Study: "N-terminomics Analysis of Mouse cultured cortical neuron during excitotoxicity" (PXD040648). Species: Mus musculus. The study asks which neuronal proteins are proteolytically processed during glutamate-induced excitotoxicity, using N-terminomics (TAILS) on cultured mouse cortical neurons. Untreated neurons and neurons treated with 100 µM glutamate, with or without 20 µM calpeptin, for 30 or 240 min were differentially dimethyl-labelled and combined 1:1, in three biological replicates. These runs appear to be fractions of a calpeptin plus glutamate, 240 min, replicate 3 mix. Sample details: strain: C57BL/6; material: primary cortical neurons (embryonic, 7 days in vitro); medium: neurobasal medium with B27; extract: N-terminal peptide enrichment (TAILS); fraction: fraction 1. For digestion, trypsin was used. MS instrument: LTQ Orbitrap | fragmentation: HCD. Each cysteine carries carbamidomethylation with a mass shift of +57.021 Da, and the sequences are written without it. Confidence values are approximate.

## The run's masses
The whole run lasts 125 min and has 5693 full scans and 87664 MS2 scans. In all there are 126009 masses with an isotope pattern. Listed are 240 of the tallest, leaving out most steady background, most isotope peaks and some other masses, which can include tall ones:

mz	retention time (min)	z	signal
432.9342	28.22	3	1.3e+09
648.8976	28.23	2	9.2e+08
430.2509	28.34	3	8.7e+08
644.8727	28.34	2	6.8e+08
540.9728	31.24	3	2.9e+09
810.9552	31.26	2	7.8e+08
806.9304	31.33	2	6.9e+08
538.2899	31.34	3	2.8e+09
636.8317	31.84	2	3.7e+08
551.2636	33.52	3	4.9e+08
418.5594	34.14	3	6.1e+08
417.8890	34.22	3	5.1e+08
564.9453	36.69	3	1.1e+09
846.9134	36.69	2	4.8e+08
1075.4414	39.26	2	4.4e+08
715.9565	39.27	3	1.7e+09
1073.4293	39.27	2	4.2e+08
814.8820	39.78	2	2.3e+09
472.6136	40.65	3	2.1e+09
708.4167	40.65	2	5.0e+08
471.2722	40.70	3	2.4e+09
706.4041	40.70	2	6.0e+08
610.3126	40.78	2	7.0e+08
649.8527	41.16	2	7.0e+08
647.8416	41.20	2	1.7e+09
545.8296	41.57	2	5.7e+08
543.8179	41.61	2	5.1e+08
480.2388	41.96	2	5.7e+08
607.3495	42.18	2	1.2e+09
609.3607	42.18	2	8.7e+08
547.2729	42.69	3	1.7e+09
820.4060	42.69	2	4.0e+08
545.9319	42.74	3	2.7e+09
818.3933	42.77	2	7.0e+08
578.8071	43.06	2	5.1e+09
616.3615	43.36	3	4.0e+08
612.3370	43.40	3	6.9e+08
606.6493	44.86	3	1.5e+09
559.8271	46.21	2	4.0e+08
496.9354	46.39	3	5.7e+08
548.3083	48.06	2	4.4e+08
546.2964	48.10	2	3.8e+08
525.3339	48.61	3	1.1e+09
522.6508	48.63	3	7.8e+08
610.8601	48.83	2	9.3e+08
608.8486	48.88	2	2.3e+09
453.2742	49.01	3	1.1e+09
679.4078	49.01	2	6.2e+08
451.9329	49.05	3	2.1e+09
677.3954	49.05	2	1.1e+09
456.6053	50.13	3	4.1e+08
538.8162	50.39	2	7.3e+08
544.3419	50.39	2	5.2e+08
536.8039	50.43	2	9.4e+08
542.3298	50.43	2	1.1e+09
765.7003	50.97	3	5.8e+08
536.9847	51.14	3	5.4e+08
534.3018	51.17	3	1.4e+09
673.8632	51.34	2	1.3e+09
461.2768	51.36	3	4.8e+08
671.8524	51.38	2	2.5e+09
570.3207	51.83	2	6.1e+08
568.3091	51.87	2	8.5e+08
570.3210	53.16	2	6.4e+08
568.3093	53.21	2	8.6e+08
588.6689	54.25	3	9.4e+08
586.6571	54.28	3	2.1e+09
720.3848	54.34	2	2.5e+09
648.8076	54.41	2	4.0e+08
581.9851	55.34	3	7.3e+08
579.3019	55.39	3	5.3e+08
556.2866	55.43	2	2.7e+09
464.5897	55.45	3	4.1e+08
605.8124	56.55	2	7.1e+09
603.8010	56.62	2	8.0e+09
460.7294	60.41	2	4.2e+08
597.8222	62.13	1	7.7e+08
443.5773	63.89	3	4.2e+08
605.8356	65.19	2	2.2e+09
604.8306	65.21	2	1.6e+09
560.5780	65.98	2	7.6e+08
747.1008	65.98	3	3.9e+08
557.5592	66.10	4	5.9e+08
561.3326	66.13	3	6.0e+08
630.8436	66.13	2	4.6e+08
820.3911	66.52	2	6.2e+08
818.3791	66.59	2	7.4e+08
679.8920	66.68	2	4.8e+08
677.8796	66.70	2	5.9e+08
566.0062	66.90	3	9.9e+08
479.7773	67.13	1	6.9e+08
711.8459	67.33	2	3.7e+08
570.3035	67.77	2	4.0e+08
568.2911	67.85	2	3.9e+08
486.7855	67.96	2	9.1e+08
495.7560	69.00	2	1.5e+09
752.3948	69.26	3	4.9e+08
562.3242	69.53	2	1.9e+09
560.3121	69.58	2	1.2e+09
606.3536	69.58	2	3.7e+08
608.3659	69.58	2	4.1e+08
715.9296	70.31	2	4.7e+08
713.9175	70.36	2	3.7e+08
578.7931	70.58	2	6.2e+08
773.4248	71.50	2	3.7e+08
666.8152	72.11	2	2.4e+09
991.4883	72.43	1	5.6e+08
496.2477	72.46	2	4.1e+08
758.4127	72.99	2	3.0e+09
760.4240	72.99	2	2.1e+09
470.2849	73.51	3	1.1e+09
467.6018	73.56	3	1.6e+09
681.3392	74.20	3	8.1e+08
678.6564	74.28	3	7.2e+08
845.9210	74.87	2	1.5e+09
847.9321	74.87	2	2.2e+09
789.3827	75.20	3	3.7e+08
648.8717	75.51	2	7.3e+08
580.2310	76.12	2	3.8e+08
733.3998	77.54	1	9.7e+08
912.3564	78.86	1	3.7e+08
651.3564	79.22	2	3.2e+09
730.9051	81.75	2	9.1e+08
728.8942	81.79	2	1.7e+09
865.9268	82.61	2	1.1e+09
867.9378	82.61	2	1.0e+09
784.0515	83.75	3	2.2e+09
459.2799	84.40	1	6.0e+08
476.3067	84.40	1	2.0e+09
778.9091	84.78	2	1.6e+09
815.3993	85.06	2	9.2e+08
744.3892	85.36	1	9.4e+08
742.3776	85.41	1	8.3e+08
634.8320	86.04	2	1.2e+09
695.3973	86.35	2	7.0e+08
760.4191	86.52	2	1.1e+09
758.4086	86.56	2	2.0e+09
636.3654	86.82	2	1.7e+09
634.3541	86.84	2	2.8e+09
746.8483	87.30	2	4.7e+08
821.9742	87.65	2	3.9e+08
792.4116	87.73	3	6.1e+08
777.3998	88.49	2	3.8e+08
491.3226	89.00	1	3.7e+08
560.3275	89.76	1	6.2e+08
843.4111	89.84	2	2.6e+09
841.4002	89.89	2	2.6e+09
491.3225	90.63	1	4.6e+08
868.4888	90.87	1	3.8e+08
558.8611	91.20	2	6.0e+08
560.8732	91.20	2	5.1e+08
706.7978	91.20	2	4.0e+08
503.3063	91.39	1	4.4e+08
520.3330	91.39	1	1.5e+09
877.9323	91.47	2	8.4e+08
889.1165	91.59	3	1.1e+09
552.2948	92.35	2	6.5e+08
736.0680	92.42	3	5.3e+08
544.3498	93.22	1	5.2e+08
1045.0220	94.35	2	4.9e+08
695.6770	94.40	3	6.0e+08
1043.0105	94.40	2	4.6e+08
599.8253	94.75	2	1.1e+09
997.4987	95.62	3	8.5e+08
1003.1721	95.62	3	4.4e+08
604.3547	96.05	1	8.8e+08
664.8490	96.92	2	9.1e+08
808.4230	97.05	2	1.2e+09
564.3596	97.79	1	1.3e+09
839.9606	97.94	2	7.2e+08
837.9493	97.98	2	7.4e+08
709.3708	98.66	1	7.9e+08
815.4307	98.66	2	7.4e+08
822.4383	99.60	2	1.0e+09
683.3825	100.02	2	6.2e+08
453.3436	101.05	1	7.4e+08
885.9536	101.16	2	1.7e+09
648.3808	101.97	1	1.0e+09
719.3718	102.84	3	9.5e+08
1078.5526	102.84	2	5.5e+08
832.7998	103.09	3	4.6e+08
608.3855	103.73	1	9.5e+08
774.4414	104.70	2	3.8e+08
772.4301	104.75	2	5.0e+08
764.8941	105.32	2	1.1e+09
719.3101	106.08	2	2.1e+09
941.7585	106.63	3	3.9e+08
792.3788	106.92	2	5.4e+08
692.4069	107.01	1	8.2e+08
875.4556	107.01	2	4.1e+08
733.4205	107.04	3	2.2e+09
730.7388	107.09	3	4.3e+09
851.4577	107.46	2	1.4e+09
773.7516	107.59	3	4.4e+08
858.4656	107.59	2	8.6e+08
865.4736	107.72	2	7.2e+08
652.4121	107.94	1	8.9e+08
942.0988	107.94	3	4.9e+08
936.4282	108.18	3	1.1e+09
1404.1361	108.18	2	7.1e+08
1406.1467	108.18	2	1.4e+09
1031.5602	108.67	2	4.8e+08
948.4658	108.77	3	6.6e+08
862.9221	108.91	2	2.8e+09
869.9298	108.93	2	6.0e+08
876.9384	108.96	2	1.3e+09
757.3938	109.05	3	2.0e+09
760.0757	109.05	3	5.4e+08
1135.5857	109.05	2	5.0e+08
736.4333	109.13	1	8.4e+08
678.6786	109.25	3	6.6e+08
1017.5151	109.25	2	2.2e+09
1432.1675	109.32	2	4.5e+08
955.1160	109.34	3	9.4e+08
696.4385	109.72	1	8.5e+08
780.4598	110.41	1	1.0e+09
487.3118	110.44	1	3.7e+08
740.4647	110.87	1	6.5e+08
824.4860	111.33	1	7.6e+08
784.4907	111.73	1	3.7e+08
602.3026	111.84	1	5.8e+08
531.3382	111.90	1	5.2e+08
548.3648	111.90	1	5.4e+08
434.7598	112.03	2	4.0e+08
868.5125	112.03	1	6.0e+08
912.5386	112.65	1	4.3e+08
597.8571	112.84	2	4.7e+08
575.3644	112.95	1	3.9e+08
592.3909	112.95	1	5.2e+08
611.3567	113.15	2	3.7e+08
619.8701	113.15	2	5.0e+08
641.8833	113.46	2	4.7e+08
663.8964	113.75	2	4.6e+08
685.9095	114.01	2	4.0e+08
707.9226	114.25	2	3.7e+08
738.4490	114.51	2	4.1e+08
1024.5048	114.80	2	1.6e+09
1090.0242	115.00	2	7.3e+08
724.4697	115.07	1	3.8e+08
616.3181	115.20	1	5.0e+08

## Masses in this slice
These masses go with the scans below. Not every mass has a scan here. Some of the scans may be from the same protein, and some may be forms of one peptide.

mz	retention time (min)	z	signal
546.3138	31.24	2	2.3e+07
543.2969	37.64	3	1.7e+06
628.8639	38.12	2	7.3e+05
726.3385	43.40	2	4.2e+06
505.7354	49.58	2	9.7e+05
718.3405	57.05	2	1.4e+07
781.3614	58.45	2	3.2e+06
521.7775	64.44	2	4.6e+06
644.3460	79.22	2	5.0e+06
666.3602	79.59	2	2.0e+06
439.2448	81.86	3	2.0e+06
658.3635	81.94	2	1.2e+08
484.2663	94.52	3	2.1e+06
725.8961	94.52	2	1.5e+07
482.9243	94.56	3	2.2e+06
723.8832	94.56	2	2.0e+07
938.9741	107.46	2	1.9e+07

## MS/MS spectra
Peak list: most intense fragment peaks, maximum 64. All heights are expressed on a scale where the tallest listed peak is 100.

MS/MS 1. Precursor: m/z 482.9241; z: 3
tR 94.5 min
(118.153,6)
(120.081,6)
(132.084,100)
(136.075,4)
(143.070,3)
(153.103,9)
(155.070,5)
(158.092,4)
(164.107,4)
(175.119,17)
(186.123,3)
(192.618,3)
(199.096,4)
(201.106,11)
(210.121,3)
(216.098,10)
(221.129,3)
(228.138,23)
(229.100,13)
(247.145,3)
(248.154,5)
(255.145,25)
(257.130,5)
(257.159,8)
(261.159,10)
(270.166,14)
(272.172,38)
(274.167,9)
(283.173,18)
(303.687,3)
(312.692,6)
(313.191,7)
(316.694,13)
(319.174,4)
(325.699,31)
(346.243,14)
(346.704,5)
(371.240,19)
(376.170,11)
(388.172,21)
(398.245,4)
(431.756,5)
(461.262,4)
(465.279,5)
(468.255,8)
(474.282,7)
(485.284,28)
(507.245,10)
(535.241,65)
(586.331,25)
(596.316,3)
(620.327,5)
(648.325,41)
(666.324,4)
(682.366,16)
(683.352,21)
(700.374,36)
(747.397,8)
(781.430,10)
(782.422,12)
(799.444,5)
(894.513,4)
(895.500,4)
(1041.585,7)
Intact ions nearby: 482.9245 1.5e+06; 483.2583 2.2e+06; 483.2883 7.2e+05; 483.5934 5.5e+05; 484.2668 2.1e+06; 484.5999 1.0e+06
Peak annotations: imm. F = 120.081 | a1 = 132.084 | y1-NH3 = 158.092 | y1 = 175.119 | y3²⁺ = 186.123 | internal PM-CO = 201.106 | internal NT = 216.098 | internal PM = 229.100 | y2-NH3 = 255.145 | b2 = 257.130 | internal FI = 261.159 | y2 = 272.172 | y3 = 371.240 | internal PMF = 376.170 | b3 = 388.172 | y4-NH3 = 468.255 | y4 = 485.284 | a4 = 507.245 | b4 = 535.241 | y5 = 586.331 | a5 = 620.327 | b5 = 648.325 | y6-H2O = 682.366 | y6-NH3 = 683.352 | y6 = 700.374 | b6 = 747.397 | y7-H2O = 781.430 | y7-NH3 = 782.422 | y7 = 799.444 | y8-H2O = 894.513 | y8-NH3 = 895.500 | y9-H2O = 1041.585
Match: (+28.03)-MPMFIVNTNVPR 0.90
Protein: Macrophage migration inhibitory factor (Mif, P34884)

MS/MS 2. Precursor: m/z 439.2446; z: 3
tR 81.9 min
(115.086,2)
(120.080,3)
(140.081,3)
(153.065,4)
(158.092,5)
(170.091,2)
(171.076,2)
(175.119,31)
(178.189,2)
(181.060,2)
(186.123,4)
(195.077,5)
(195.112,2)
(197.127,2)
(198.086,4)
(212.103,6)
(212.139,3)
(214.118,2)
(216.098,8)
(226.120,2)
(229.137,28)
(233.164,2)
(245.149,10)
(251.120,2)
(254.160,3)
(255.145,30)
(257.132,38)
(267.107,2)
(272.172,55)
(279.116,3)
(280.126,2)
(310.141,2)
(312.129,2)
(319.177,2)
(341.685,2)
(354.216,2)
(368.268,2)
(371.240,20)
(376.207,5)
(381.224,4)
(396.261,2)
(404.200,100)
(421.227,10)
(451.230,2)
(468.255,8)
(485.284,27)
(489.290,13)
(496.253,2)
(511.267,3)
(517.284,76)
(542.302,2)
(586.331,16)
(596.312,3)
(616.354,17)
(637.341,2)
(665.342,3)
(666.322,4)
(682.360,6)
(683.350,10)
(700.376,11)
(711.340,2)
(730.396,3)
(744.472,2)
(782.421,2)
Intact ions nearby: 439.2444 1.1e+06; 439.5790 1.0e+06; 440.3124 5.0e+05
Compared with scan 1, this peptide measures about 131.04 Da lighter. Recurring here: that scan's y1, y2, y3, y3²⁺, y4, y5 and y6. Shifted by that mass: scan 1's b3 to 257.132 (b2 here), b4 to 404.200 (b3 here), b5 to 517.284 (b4 here), b6 to 616.354 (b5 here).
Peak annotations: imm. F = 120.080 | y1-NH3 = 158.092 | y1 = 175.119 | y3²⁺ = 186.123 | internal VP = 197.127 | internal NT-H2O = 198.086 | internal VN = 214.118 | internal NT = 216.098 | a2 = 229.137 | internal MF-CO = 251.120 | y2-H2O = 254.160 | y2-NH3 = 255.145 | b2 = 257.132 | y2 = 272.172 | internal MF = 279.116 | y6-H2O²⁺ = 341.685 | y3-NH3 = 354.216 | y3 = 371.240 | a3 = 376.207 | b3 = 404.200 | y4-NH3 = 468.255 | y4 = 485.284 | a4 = 489.290 | b4 = 517.284 | y5 = 586.331 | b5 = 616.354 | y6-H2O = 682.360 | y6-NH3 = 683.350 | y6 = 700.376 | b6 = 730.396 | y7-NH3 = 782.421
Match: (+28.03)-PMFIVNTNVPR 0.90
Protein: Macrophage migration inhibitory factor (Mif, P34884)

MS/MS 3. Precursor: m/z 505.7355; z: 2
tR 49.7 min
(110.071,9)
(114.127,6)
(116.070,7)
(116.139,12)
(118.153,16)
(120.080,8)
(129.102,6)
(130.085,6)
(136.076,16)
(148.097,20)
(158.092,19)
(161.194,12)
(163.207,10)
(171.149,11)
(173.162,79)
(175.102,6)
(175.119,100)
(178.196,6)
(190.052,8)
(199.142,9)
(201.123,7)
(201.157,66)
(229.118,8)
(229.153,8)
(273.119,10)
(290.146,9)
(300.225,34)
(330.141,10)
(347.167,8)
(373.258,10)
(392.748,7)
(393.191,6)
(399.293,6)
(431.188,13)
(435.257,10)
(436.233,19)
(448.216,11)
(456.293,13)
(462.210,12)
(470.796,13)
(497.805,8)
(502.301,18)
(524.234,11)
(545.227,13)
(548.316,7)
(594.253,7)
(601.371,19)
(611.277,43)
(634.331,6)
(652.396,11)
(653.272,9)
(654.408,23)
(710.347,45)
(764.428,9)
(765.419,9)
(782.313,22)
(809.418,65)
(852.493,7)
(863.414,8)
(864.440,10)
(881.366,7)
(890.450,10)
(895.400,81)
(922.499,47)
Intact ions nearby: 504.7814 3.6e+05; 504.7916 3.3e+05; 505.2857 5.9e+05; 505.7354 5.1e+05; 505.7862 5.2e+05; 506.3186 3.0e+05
Peak annotations: b1 = 116.070 | y1-NH3 = 158.092 | y1 = 175.119 | a2 = 201.157 | b2 = 229.153 | y3 = 393.191 | y4 = 524.234 | y5 = 653.272 | y6 = 782.313 | y7 = 895.400
Match: (+28.03)-SLEEMSMR 0.90
Protein: Unconventional myosin-XVIIIa (Myo18a, Q9JMH9)

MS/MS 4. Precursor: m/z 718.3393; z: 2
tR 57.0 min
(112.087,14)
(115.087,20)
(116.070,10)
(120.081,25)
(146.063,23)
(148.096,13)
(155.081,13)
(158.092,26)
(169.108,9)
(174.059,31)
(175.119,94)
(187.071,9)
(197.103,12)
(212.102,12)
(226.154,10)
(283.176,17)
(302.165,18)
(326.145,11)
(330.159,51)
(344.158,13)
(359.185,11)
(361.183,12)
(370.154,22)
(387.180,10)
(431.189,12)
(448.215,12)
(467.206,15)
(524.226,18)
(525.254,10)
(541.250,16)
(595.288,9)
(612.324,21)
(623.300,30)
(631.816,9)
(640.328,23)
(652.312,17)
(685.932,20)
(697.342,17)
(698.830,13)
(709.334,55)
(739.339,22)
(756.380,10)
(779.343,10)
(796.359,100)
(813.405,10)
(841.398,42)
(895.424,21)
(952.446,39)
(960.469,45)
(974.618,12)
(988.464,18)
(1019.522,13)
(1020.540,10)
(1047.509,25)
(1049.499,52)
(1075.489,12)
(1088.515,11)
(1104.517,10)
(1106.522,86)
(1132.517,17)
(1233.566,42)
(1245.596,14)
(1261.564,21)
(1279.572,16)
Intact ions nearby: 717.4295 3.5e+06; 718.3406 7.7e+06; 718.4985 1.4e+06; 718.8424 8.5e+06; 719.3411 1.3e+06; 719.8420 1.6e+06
Peak annotations: imm. R-NH3 = 112.087 | imm. F = 120.081 | a1 = 146.063 | internal GP = 155.081 | y1-NH3 = 158.092 | b1 = 174.059 | y1 = 175.119 | internal GE = 187.071 | internal GPG = 212.102 | a2 = 302.165 | b2 = 330.159 | y3-NH3 = 344.158 | a3 = 359.185 | y3 = 361.183 | b3-NH3 = 370.154 | b3 = 387.180 | y4-NH3 = 431.189 | y4 = 448.215 | b4-NH3 = 467.206 | b5-NH3 = 524.226 | y11²⁺ = 525.254 | b5 = 541.250 | y5 = 595.288 | a6 = 612.324 | b6-NH3 = 623.300 | y13²⁺ = 631.816 | b6 = 640.328 | y6 = 652.312 | b7 = 697.342 | precursor-H2O²⁺ = 709.334 | y7 = 739.339 | y8 = 796.359 | a9 = 813.405 | b9 = 841.398 | y9 = 895.424 | y10 = 952.446 | a10 = 960.469 | b10 = 988.464 | a11 = 1047.509 | y11 = 1049.499 | b11 = 1075.489 | y12-H2O = 1088.515 | a12 = 1104.517 | y12 = 1106.522 | b12 = 1132.517 | a13 = 1233.566 | y13-NH3 = 1245.596 | b13 = 1261.564
Match: (+42.01)-MRGPGVGSGFSGER 0.99
Protein: Protein HGH1 homolog (Hgh1, Q8C3I8)

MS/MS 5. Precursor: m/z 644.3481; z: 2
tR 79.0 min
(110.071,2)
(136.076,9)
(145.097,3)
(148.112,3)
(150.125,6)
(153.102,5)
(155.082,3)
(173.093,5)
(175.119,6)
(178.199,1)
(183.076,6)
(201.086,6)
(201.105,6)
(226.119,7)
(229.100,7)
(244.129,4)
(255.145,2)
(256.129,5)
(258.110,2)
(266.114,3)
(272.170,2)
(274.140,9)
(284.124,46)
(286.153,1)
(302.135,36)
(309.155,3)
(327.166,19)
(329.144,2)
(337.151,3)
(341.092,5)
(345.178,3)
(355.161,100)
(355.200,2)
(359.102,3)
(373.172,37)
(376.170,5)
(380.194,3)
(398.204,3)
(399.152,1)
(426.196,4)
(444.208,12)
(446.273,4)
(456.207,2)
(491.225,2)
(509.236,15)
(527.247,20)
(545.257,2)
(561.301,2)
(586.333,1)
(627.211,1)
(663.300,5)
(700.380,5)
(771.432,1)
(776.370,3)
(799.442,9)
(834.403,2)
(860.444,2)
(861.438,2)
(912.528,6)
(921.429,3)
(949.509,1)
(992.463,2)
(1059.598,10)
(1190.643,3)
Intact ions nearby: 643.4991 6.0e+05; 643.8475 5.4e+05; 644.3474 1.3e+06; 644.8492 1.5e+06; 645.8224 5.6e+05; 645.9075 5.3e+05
Against scan 2, the neutral mass is about 28.03 Da lighter. Shared peaks include scan 2's y1, y2, y5 and y6. Shifted by that mass: scan 2's b2 to 229.100, b3 to 376.170.
Peak annotations: y1 = 175.119 | a2 = 201.105 | b2 = 229.100 | y2-NH3 = 255.145 | y2 = 272.170 | b3 = 376.170 | y5 = 586.333 | y6 = 700.380 | y7 = 799.442 | y8 = 912.528 | y9 = 1059.598 | y10 = 1190.643
Match: PMFIVNTNVPR 0.90
Protein: Macrophage migration inhibitory factor (Mif, P34884)

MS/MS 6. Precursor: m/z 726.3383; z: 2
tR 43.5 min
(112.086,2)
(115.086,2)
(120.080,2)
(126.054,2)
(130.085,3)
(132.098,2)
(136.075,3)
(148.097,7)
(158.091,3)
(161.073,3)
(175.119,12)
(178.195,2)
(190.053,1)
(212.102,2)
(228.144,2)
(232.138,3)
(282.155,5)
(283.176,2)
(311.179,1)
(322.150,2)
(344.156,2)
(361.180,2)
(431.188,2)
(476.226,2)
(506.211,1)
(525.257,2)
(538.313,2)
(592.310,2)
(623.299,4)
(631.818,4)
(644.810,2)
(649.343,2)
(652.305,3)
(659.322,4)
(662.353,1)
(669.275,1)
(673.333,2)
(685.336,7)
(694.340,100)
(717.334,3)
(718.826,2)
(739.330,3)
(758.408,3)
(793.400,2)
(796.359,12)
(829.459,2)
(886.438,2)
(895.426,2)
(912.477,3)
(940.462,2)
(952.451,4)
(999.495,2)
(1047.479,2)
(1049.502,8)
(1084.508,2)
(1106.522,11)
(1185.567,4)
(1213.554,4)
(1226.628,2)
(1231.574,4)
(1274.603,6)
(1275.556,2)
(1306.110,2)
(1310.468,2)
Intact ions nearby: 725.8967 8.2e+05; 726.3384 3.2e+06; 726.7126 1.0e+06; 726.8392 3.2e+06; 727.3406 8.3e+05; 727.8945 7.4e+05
Compared with scan 4, this peptide measures about 16.00 Da heavier. Recurring here: that scan's y7, y8, y9, y10, y11, y11²⁺, y12 and y13²⁺. Moved by the same mass: scan 4's b1 to 190.053.
Peak annotations: imm. R-NH3 = 112.086 | imm. F = 120.080 | y1-NH3 = 158.091 | y1 = 175.119 | b1 = 190.053 | internal GPG = 212.102 | b2-CH4SO = 282.155 | y3-NH3 = 344.156 | y3 = 361.180 | y4-NH3 = 431.188 | y11²⁺ = 525.257 | y13-NH3²⁺ = 623.299 | y13²⁺ = 631.818 | b7-CH4SO = 649.343 | y6 = 652.305 | precursor-CH4SO²⁺ = 694.340 | precursor-H2O²⁺ = 717.334 | y7 = 739.330 | b9-CH4SO = 793.400 | y8 = 796.359 | y9 = 895.426 | b10-CH4SO = 940.462 | y10 = 952.451 | y11 = 1049.502 | y12 = 1106.522 | b13-CH4SO = 1213.554
Match: (+42.01)-M(+15.99)RGPGVGSGFSGER 0.99
Protein: Protein HGH1 homolog (Hgh1, Q8C3I8)

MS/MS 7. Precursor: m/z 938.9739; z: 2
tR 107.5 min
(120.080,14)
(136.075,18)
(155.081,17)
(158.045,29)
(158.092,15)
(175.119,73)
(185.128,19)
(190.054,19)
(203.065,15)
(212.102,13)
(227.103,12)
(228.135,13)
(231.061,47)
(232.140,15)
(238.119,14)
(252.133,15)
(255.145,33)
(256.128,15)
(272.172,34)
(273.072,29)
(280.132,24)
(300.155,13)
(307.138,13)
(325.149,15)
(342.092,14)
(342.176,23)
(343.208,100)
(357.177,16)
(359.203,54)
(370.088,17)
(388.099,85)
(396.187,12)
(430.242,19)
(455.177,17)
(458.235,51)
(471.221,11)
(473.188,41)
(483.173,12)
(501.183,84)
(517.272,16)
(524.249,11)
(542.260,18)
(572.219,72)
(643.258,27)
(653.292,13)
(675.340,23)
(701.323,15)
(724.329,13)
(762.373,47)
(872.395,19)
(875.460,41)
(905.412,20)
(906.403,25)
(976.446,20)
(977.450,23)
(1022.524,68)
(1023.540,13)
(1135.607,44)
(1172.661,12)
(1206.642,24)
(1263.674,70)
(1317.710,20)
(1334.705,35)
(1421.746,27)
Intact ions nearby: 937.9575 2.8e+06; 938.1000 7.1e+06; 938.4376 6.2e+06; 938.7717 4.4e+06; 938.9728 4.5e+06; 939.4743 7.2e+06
Peak annotations: imm. F = 120.080 | y1-NH3 = 158.092 | y1 = 175.119 | internal TPG-H2O = 238.119 | internal TPG = 256.128 | b3-H2O = 280.132 | y3-NH3 = 342.176 | internal TPGT = 357.177 | y3 = 359.203 | y4 = 430.242 | internal PGTSAG = 471.221 | y5 = 517.272 | b8-H2O = 653.292 | y7 = 675.340 | b9-H2O = 724.329 | y8 = 762.373 | y9 = 875.460 | y10 = 1022.524 | y11 = 1135.607 | y12 = 1206.642 | y13 = 1263.674 | y14 = 1334.705 | y15 = 1421.746
Match: (+42.01)-GTPGTSAGALFLSSASAPSR 0.99
Protein: Splicing factor ESS-2 homolog (Ess2, O70279)

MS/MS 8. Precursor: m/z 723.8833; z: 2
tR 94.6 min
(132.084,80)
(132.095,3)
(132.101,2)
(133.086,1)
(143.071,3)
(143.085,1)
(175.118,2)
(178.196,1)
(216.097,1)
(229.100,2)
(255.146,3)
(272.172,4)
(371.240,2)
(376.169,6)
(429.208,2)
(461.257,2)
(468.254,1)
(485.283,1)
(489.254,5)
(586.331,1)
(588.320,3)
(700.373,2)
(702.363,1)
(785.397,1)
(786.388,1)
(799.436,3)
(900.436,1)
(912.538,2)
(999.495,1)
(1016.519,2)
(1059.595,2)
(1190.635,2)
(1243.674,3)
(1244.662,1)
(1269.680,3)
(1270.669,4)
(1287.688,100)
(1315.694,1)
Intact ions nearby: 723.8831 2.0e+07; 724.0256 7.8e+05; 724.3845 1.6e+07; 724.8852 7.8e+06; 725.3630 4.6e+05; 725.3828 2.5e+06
Same neutral mass as scan 1, in a different charge state and at about the same time. Recurring here: scan 1's y1, y2, y3, y4, y5, y6 and y7.
Peak annotations: a1 = 132.084 | a1 M+1 = 133.086 | y1 = 175.118 | internal NT = 216.097 | internal PM = 229.100 | y2-NH3 = 255.146 | y2 = 272.172 | y3 = 371.240 | internal PMF = 376.169 | internal VNTN = 429.208 | y4-NH3 = 468.254 | y4 = 485.283 | internal PMFI = 489.254 | y5 = 586.331 | internal PMFIV = 588.320 | y6 = 700.373 | internal PMFIVN = 702.363 | y7 = 799.436 | y9 = 1059.595 | y10 = 1190.635 | y11-H2O = 1269.680 | y11-NH3 = 1270.669 | y11 = 1287.688
Match: (+28.03)-MPMFIVNTNVPR 0.90
Protein: Macrophage migration inhibitory factor (Mif, P34884)

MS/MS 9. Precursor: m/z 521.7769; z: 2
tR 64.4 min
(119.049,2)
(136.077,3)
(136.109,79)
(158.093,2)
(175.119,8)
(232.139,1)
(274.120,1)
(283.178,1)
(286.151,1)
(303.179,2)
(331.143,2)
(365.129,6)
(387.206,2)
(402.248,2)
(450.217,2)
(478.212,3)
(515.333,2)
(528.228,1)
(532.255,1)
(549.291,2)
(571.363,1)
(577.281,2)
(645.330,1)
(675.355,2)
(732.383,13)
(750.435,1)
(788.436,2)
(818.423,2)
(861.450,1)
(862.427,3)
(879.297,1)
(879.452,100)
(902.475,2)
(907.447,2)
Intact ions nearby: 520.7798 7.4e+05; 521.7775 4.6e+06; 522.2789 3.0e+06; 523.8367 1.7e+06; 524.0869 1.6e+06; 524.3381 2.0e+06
Peak annotations: a1 = 136.109 | y1-NH3 = 158.093 | y1 = 175.119 | y2 = 232.139 | internal CL = 274.120 | a2 = 283.178 | y3-NH3 = 286.151 | y3 = 303.179 | internal GCL = 331.143 | internal FGC = 365.129 | y4 = 402.248 | internal FGCL = 478.212 | y5 = 515.333 | b4 = 528.228 | y6 = 675.355 | y7 = 732.383 | y8-NH3 = 862.427 | y8 = 879.452
Match: (+32.06)-MFGCLVAGR 0.90
Protein: Protein Hikeshi (Hikeshi, Q9DD02)

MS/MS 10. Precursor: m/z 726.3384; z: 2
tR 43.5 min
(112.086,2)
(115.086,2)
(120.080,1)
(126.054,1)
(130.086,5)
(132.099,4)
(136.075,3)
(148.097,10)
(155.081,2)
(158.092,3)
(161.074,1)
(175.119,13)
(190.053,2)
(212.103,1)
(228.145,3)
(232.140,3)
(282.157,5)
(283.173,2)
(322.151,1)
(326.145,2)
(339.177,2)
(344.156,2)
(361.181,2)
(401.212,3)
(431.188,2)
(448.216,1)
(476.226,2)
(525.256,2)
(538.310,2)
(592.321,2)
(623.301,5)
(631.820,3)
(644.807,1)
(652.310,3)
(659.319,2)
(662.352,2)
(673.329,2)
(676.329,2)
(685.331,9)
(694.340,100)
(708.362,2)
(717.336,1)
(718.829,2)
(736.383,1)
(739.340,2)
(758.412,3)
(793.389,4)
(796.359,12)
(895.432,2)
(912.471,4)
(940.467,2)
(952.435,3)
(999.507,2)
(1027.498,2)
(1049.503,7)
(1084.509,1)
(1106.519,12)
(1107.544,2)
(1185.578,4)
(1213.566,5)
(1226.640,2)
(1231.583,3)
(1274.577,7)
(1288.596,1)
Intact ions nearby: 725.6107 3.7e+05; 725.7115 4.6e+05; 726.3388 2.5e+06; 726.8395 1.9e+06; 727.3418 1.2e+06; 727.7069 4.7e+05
The same precursor as scan 6 and at about the same time. Shared peaks include scan 6's y7, y8, y9, y10, y11, y11²⁺, y12 and y13²⁺.
Peak annotations: imm. R-NH3 = 112.086 | imm. F = 120.080 | y1-NH3 = 158.092 | y1 = 175.119 | b1 = 190.053 | internal GPG = 212.103 | b2-CH4SO = 282.157 | b3-CH4SO = 339.177 | y3-NH3 = 344.156 | y3 = 361.181 | y4-NH3 = 431.188 | y4 = 448.216 | y11²⁺ = 525.256 | b6-CH4SO = 592.321 | y13-NH3²⁺ = 623.301 | y13²⁺ = 631.820 | y6 = 652.310 | precursor-CH4SO²⁺ = 694.340 | precursor-H2O²⁺ = 717.336 | y7 = 739.340 | y8 = 796.359 | y9 = 895.432 | b10-CH4SO = 940.467 | y10 = 952.435 | b11-CH4SO = 1027.498 | y11 = 1049.503 | y12 = 1106.519 | b13-CH4SO = 1213.566
Match: (+42.01)-M(+15.99)RGPGVGSGFSGER 0.99
Protein: Protein HGH1 homolog (Hgh1, Q8C3I8)

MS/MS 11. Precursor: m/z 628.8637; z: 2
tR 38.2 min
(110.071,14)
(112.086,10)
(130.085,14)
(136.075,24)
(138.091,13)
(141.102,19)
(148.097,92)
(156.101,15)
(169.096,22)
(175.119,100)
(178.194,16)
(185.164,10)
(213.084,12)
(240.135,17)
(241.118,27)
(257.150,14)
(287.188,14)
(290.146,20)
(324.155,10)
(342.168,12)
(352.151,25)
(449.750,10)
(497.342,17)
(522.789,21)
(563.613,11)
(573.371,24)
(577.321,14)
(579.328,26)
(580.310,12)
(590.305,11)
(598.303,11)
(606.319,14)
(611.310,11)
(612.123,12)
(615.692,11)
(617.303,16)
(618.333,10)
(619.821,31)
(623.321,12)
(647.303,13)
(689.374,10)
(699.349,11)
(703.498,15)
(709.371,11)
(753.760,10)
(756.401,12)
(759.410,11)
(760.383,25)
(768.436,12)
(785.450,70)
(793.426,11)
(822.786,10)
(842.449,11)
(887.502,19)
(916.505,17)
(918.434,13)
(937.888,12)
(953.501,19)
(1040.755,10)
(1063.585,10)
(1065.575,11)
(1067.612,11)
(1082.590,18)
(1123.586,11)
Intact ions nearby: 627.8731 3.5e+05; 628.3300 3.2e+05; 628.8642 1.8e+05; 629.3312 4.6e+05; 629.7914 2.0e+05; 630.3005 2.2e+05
Peak annotations: imm. R-NH3 = 112.086 | y1 = 175.119 | a2 = 185.164 | y2 = 290.146 | y5²⁺ = 324.155 | y7-H2O²⁺ = 449.750 | b4 = 497.342 | y8²⁺ = 522.789 | y9²⁺ = 579.328 | y5 = 647.303 | y6 = 760.383 | y7 = 916.505 | b9-NH3 = 1065.575 | b9 = 1082.590
Match: VLQK(+28.03)LVEEDR 0.90
Protein: Proline-rich transmembrane protein 2 (Prrt2, E9PUL5)

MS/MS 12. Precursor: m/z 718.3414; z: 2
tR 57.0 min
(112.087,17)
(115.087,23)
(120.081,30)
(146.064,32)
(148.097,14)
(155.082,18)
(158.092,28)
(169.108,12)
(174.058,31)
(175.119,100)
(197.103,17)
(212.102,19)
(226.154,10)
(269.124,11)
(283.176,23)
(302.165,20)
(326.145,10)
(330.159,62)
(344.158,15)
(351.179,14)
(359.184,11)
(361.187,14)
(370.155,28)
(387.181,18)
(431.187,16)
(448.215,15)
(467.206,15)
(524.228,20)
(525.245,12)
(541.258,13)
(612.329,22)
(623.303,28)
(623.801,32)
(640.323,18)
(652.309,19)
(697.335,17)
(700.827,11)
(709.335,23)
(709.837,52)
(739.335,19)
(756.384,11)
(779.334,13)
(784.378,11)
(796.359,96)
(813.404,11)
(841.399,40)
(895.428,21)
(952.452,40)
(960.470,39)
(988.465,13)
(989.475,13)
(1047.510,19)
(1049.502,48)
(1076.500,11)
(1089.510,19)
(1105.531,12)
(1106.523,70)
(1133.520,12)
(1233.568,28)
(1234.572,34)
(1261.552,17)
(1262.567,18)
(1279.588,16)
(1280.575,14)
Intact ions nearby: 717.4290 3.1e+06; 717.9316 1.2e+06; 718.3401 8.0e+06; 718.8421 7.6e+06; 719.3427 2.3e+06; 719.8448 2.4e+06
Same precursor as scan 4 and at about the same time. Recurring here: scan 4's y4, y6, y7, y8, y9, y10, y11 and y12.
Peak annotations: imm. R-NH3 = 112.087 | imm. F = 120.081 | a1 = 146.064 | internal GP = 155.082 | y1-NH3 = 158.092 | b1 = 174.058 | y1 = 175.119 | internal GPG = 212.102 | a2 = 302.165 | b2 = 330.159 | y3-NH3 = 344.158 | a3 = 359.184 | y3 = 361.187 | b3-NH3 = 370.155 | b3 = 387.181 | y4-NH3 = 431.187 | y4 = 448.215 | b4-NH3 = 467.206 | b5-NH3 = 524.228 | b5 = 541.258 | a6 = 612.329 | b6-NH3 = 623.303 | b6 = 640.323 | y6 = 652.309 | precursor-H2O²⁺ = 709.335 | y7 = 739.335 | a8 = 756.384 | y8-NH3 = 779.334 | b8 = 784.378 | y8 = 796.359 | a9 = 813.404 | b9 = 841.399 | y9 = 895.428 | y10 = 952.452 | a10 = 960.470 | b10 = 988.465 | b10 M+1 = 989.475 | y11 = 1049.502 | y12 = 1106.523 | a13 = 1233.568 | a13 M+1 = 1234.572 | b13 = 1261.552
Match: (+42.01)-MRGPGVGSGFSGER 0.99
Protein: Protein HGH1 homolog (Hgh1, Q8C3I8)

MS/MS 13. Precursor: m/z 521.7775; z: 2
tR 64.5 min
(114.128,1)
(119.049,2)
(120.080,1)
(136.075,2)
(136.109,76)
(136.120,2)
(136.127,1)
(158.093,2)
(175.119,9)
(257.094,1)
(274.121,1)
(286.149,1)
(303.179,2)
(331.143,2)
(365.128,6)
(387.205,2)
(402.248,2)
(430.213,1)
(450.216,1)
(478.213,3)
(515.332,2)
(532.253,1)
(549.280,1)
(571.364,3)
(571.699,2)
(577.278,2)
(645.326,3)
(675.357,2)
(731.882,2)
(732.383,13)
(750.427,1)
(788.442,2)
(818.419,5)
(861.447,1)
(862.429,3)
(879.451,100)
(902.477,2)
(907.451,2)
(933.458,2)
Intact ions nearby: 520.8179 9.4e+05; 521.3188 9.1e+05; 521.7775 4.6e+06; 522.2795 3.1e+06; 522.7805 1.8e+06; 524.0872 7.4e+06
Same precursor as scan 9 and at about the same time. Recurring here: that scan's y1, y3, y4, y5, y6, y7 and y8.
Peak annotations: imm. F = 120.080 | a1 = 136.109 | y1-NH3 = 158.093 | y1 = 175.119 | internal CL = 274.121 | y3-NH3 = 286.149 | y3 = 303.179 | internal GCL = 331.143 | internal FGC = 365.128 | y4 = 402.248 | internal GCLV = 430.213 | internal FGCL = 478.213 | y5 = 515.332 | y6 = 675.357 | y7 = 732.383 | y8-NH3 = 862.429 | y8 = 879.451
Match: (+32.06)-MFGCLVAGR 0.90
Protein: Protein Hikeshi (Hikeshi, Q9DD02)

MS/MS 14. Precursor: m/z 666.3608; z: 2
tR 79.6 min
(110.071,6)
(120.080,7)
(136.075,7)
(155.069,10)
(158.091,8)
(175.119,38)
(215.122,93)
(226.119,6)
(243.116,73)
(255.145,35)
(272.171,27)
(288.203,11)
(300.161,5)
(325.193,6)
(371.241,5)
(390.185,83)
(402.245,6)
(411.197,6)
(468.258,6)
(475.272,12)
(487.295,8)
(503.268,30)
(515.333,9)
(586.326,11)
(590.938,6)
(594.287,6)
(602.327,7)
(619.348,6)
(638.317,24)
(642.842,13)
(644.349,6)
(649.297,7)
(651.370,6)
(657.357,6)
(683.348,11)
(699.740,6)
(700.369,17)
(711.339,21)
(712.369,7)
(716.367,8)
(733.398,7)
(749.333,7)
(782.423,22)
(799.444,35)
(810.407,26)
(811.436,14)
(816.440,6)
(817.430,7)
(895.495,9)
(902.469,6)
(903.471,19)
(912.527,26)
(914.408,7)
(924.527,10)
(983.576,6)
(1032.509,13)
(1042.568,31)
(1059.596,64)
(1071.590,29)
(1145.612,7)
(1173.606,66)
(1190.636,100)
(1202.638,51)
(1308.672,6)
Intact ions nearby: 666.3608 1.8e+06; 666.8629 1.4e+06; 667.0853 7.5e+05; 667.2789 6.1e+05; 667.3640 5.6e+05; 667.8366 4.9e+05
Relative to scan 2, this peptide measures about 16.00 Da heavier. The peaks in common include that scan's y1, y2, y3, y5 and y6.
Peak annotations: imm. F = 120.080 | y1-NH3 = 158.091 | y1 = 175.119 | y2-NH3 = 255.145 | y2 = 272.171 | y3 = 371.241 | y4-NH3 = 468.258 | y5 = 586.326 | precursor-H2O²⁺ = 657.357 | y6-NH3 = 683.348 | y6 = 700.369 | y7-NH3 = 782.423 | y7 = 799.444 | y8-NH3 = 895.495 | y8 = 912.527 | y9-NH3 = 1042.568 | y9 = 1059.596
Match: (+28.03)-PM(+15.99)FIVNTNVPR 0.90
Protein: Macrophage migration inhibitory factor (Mif, P34884)

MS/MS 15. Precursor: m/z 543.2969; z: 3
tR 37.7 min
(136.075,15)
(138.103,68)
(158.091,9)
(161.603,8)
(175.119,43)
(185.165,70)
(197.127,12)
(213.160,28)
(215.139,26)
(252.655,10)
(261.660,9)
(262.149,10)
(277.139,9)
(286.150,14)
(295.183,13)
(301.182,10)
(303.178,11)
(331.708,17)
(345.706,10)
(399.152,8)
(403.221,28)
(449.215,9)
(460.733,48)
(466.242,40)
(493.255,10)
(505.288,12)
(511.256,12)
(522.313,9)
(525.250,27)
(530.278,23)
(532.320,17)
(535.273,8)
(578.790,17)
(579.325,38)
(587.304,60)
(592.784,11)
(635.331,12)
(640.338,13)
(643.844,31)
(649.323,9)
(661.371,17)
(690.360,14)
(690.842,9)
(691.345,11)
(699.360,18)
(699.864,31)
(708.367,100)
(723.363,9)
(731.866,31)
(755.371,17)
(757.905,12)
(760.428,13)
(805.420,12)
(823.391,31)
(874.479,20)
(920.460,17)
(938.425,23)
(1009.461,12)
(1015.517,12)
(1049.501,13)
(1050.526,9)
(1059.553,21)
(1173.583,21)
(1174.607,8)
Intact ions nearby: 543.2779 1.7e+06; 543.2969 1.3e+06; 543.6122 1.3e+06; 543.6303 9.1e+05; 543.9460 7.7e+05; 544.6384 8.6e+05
Peak annotations: y1-NH3 = 158.091 | y1 = 175.119 | a2 = 185.165 | b2 = 213.160 | y2 = 262.149 | y8-NH3²⁺ = 493.255 | y9²⁺ = 530.278 | y4 = 532.320 | y10-NH3²⁺ = 578.790 | y10²⁺ = 587.304 | y11-NH3²⁺ = 635.331 | y11²⁺ = 643.844 | y5 = 661.371 | y12-H2O²⁺ = 699.360 | y12-NH3²⁺ = 699.864 | y12²⁺ = 708.367 | y13²⁺ = 757.905 | y6 = 760.428 | y7 = 874.479 | y9 = 1059.553 | y10 = 1173.583
Match: LVEINGQNVENK(+28.03)SR 0.90
Protein: Unconventional myosin-XVIIIa (Myo18a, Q9JMH9)

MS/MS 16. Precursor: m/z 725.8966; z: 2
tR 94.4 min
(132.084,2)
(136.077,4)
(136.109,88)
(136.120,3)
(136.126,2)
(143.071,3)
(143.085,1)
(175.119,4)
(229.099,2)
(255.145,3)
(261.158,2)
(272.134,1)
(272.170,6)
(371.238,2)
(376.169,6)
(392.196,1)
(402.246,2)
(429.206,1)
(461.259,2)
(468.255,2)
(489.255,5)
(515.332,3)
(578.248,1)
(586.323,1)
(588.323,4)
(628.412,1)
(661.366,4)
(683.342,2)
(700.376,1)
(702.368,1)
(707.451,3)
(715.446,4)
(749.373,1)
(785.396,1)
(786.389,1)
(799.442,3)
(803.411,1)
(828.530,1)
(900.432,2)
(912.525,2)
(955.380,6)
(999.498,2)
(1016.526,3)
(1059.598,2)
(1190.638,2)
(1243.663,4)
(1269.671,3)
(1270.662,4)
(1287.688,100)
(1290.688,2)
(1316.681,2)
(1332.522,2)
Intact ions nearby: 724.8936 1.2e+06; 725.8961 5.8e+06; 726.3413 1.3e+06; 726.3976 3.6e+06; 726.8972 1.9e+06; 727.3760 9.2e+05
Against scan 8, the neutral mass is about 4.03 Da heavier. The peaks in common include scan 8's y2, y3, y5, y6, y7, y9, y10 and y11.
Peak annotations: a1 = 136.109 | y1 = 175.119 | internal PM = 229.099 | y2-NH3 = 255.145 | b2 = 261.158 | y2 = 272.170 | y3 = 371.238 | internal PMF = 376.169 | b3 = 392.196 | internal VNTN = 429.206 | y4-NH3 = 468.255 | internal PMFI = 489.255 | y5 = 586.323 | internal PMFIV = 588.323 | y6-NH3 = 683.342 | y6 = 700.376 | internal PMFIVN = 702.368 | y7 = 799.442 | y8 = 912.525 | y9 = 1059.598 | y10 = 1190.638 | y11-H2O = 1269.671 | y11-NH3 = 1270.662 | y11 = 1287.688
Match: (+32.06)-MPMFIVNTNVPR 0.90
Protein: Macrophage migration inhibitory factor (Mif, P34884)

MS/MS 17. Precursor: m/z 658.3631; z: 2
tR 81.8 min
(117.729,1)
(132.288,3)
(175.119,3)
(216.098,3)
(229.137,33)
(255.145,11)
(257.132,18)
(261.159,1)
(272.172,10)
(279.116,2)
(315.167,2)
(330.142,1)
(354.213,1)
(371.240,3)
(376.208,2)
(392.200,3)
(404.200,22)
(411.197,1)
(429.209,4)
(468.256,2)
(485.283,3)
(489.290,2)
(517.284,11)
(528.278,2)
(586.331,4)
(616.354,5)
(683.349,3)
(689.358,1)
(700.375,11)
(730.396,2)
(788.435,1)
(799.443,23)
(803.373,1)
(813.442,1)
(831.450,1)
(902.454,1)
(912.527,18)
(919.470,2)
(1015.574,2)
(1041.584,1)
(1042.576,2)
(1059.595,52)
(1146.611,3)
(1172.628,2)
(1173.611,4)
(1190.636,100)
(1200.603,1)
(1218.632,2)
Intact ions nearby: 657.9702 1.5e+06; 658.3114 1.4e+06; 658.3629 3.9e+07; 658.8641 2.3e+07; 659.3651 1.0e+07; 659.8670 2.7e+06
Same neutral mass as scan 2, in a different charge state and at about the same time. Shared peaks include scan 2's b5, b6, y1, y2, y3, y4, y5 and y6.
Peak annotations: y1 = 175.119 | internal NT = 216.098 | a2 = 229.137 | y2-NH3 = 255.145 | b2 = 257.132 | internal FI = 261.159 | y2 = 272.172 | internal MF = 279.116 | internal VNT = 315.167 | internal NTN = 330.142 | y3-NH3 = 354.213 | y3 = 371.240 | a3 = 376.208 | internal MFI = 392.200 | b3 = 404.200 | internal VNTN = 429.209 | y4-NH3 = 468.256 | y4 = 485.283 | a4 = 489.290 | b4 = 517.284 | y5 = 586.331 | b5 = 616.354 | y6-NH3 = 683.349 | y6 = 700.375 | b6 = 730.396 | y7 = 799.443 | b7 = 831.450 | y8 = 912.527 | y9-H2O = 1041.584 | y9-NH3 = 1042.576 | y9 = 1059.595 | y10-H2O = 1172.628 | y10-NH3 = 1173.611 | y10 = 1190.636
Match: (+28.03)-PMFIVNTNVPR 0.90
Protein: Macrophage migration inhibitory factor (Mif, P34884)

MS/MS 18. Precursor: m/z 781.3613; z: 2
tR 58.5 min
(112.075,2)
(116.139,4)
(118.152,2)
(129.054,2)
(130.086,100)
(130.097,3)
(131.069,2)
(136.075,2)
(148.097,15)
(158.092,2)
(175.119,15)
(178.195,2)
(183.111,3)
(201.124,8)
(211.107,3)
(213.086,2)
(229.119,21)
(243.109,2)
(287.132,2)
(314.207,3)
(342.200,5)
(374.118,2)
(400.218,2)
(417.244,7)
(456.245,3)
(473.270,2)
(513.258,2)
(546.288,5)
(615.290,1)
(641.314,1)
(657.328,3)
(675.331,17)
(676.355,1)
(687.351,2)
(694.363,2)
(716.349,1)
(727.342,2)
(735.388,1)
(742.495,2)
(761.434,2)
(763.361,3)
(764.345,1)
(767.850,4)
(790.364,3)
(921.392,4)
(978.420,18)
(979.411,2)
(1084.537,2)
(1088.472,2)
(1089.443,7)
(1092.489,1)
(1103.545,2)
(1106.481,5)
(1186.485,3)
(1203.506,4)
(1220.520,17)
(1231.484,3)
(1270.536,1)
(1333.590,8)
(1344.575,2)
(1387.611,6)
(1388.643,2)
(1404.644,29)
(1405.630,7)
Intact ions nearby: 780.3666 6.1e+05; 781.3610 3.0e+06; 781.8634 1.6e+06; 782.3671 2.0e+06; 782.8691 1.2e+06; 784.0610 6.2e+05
Peak annotations: a1 = 130.086 | y1-NH3 = 158.092 | y1 = 175.119 | a2 = 201.124 | b2-H2O = 211.107 | b2 = 229.119 | internal NQ = 243.109 | y2-NH3 = 287.132 | a3 = 314.207 | b3 = 342.200 | internal DEE = 374.118 | y3-NH3 = 400.218 | y3 = 417.244 | b4 = 456.245 | y4 = 546.288 | b6 = 641.314 | y5-H2O = 657.328 | y5 = 675.331 | y6 = 790.364 | y7 = 921.392 | y8 = 978.420 | y9-H2O = 1088.472 | y9-NH3 = 1089.443 | y9 = 1106.481 | y10-NH3 = 1203.506 | y10 = 1220.520 | y11 = 1333.590 | b12 = 1387.611 | y12 = 1404.644
Match: (+28.03)-EAINQGMDEELER 0.90
Protein: Pyruvate dehydrogenase E1 component subunit beta, mitochondrial (Pdhb, Q9D051)

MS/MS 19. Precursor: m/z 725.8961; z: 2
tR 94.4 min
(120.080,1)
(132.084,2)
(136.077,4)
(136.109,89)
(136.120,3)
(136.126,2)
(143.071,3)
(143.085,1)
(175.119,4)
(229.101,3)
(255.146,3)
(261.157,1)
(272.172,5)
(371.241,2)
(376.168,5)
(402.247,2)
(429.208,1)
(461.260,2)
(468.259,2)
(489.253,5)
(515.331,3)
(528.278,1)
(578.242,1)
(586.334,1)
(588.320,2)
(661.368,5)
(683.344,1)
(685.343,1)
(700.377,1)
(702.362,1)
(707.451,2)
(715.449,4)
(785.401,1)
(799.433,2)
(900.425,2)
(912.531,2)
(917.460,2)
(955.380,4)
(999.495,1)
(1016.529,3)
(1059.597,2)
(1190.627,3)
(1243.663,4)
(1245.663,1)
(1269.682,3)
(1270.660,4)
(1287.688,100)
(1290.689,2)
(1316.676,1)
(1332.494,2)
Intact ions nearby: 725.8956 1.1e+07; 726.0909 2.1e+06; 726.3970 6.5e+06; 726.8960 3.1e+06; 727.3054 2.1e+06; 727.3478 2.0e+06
Same precursor as scan 16 and at about the same time. Shared peaks include that scan's y3, y5, y6, y7, y8, y9, y10 and y11.
Peak annotations: imm. F = 120.080 | a1 = 136.109 | y1 = 175.119 | internal PM = 229.101 | y2-NH3 = 255.146 | b2 = 261.157 | y2 = 272.172 | y3 = 371.241 | internal PMF = 376.168 | internal VNTN = 429.208 | y4-NH3 = 468.259 | internal PMFI = 489.253 | y5 = 586.334 | internal PMFIV = 588.320 | y6-NH3 = 683.344 | y6 = 700.377 | internal PMFIVN = 702.362 | y7 = 799.433 | y8 = 912.531 | y9 = 1059.597 | y10 = 1190.627 | y11-H2O = 1269.682 | y11-NH3 = 1270.660 | y11 = 1287.688
Match: (+32.06)-MPMFIVNTNVPR 0.90
Protein: Macrophage migration inhibitory factor (Mif, P34884)

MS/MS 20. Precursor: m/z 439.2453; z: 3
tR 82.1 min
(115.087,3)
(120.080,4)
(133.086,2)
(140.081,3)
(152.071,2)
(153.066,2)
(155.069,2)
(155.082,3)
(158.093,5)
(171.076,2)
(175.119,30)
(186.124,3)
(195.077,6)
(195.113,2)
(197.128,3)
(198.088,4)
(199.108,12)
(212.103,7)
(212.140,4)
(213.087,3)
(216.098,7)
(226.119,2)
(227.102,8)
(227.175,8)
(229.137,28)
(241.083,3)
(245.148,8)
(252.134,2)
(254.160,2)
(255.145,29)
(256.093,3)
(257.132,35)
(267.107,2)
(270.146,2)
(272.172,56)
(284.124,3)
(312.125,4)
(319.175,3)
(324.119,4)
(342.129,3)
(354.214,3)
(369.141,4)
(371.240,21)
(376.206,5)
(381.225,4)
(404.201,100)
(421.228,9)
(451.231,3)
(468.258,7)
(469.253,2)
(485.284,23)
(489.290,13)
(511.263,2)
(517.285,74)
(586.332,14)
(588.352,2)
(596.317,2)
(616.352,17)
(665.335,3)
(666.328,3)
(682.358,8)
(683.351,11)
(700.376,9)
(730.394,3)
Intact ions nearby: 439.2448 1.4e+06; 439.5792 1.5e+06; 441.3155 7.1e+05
The same precursor as scan 2 and at about the same time. Shared peaks include that scan's b6, y1, y2, y3, y3²⁺, y4, y5 and y6.
Peak annotations: imm. F = 120.080 | y1-NH3 = 158.093 | y1 = 175.119 | y3²⁺ = 186.124 | internal VP = 197.128 | internal NT-H2O = 198.088 | internal NT = 216.098 | a2 = 229.137 | y2-H2O = 254.160 | y2-NH3 = 255.145 | b2 = 257.132 | y2 = 272.172 | y3-NH3 = 354.214 | y3 = 371.240 | a3 = 376.206 | b3 = 404.201 | y4-NH3 = 468.258 | y4 = 485.284 | a4 = 489.290 | b4 = 517.285 | y5 = 586.332 | b5 = 616.352 | y6-H2O = 682.358 | y6-NH3 = 683.351 | y6 = 700.376 | b6 = 730.394
Match: (+28.03)-PMFIVNTNVPR 0.90
Protein: Macrophage migration inhibitory factor (Mif, P34884)

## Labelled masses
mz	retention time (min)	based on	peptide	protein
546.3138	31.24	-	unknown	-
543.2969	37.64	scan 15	LVEINGQNVENK(+28.03)SR	Myo18a
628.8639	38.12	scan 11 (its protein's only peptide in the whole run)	VLQK(+28.03)LVEEDR	Prrt2 (rests on one peptide)
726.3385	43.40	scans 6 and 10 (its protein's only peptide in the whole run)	(+42.01)-M(+15.99)RGPGVGSGFSGER	Hgh1 (rests on one peptide)
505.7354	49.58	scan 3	(+28.03)-SLEEMSMR	Myo18a
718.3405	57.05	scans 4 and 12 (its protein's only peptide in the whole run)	(+42.01)-MRGPGVGSGFSGER	Hgh1 (rests on one peptide)
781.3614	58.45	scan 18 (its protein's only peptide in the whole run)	(+28.03)-EAINQGMDEELER	Pdhb (rests on one peptide)
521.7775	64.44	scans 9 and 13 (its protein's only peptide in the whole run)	(+32.06)-MFGCLVAGR	Hikeshi (rests on one peptide)
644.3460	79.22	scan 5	PMFIVNTNVPR	Mif
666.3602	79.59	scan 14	(+28.03)-PM(+15.99)FIVNTNVPR	Mif
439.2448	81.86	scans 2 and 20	(+28.03)-PMFIVNTNVPR	Mif
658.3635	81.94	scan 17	(+28.03)-PMFIVNTNVPR	Mif
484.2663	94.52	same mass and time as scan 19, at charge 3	(+32.06)-MPMFIVNTNVPR	Mif
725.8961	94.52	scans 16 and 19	(+32.06)-MPMFIVNTNVPR	Mif
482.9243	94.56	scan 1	(+28.03)-MPMFIVNTNVPR	Mif
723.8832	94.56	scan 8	(+28.03)-MPMFIVNTNVPR	Mif
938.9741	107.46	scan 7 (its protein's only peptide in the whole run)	(+42.01)-GTPGTSAGALFLSSASAPSR	Ess2 (rests on one peptide)

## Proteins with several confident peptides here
- Scans 1, 2, 5, 8, 14, 16, 17, 19 and 20: 2 peptides of Macrophage migration inhibitory factor (Mif, P34884). These scans cover residues 1-12 of its 115 residues.
- Scans 3 and 15: 2 peptides of Unconventional myosin-XVIIIa (Myo18a, Q9JMH9). These scans cover residues 35-42 and 276-289 of its 2050 residues.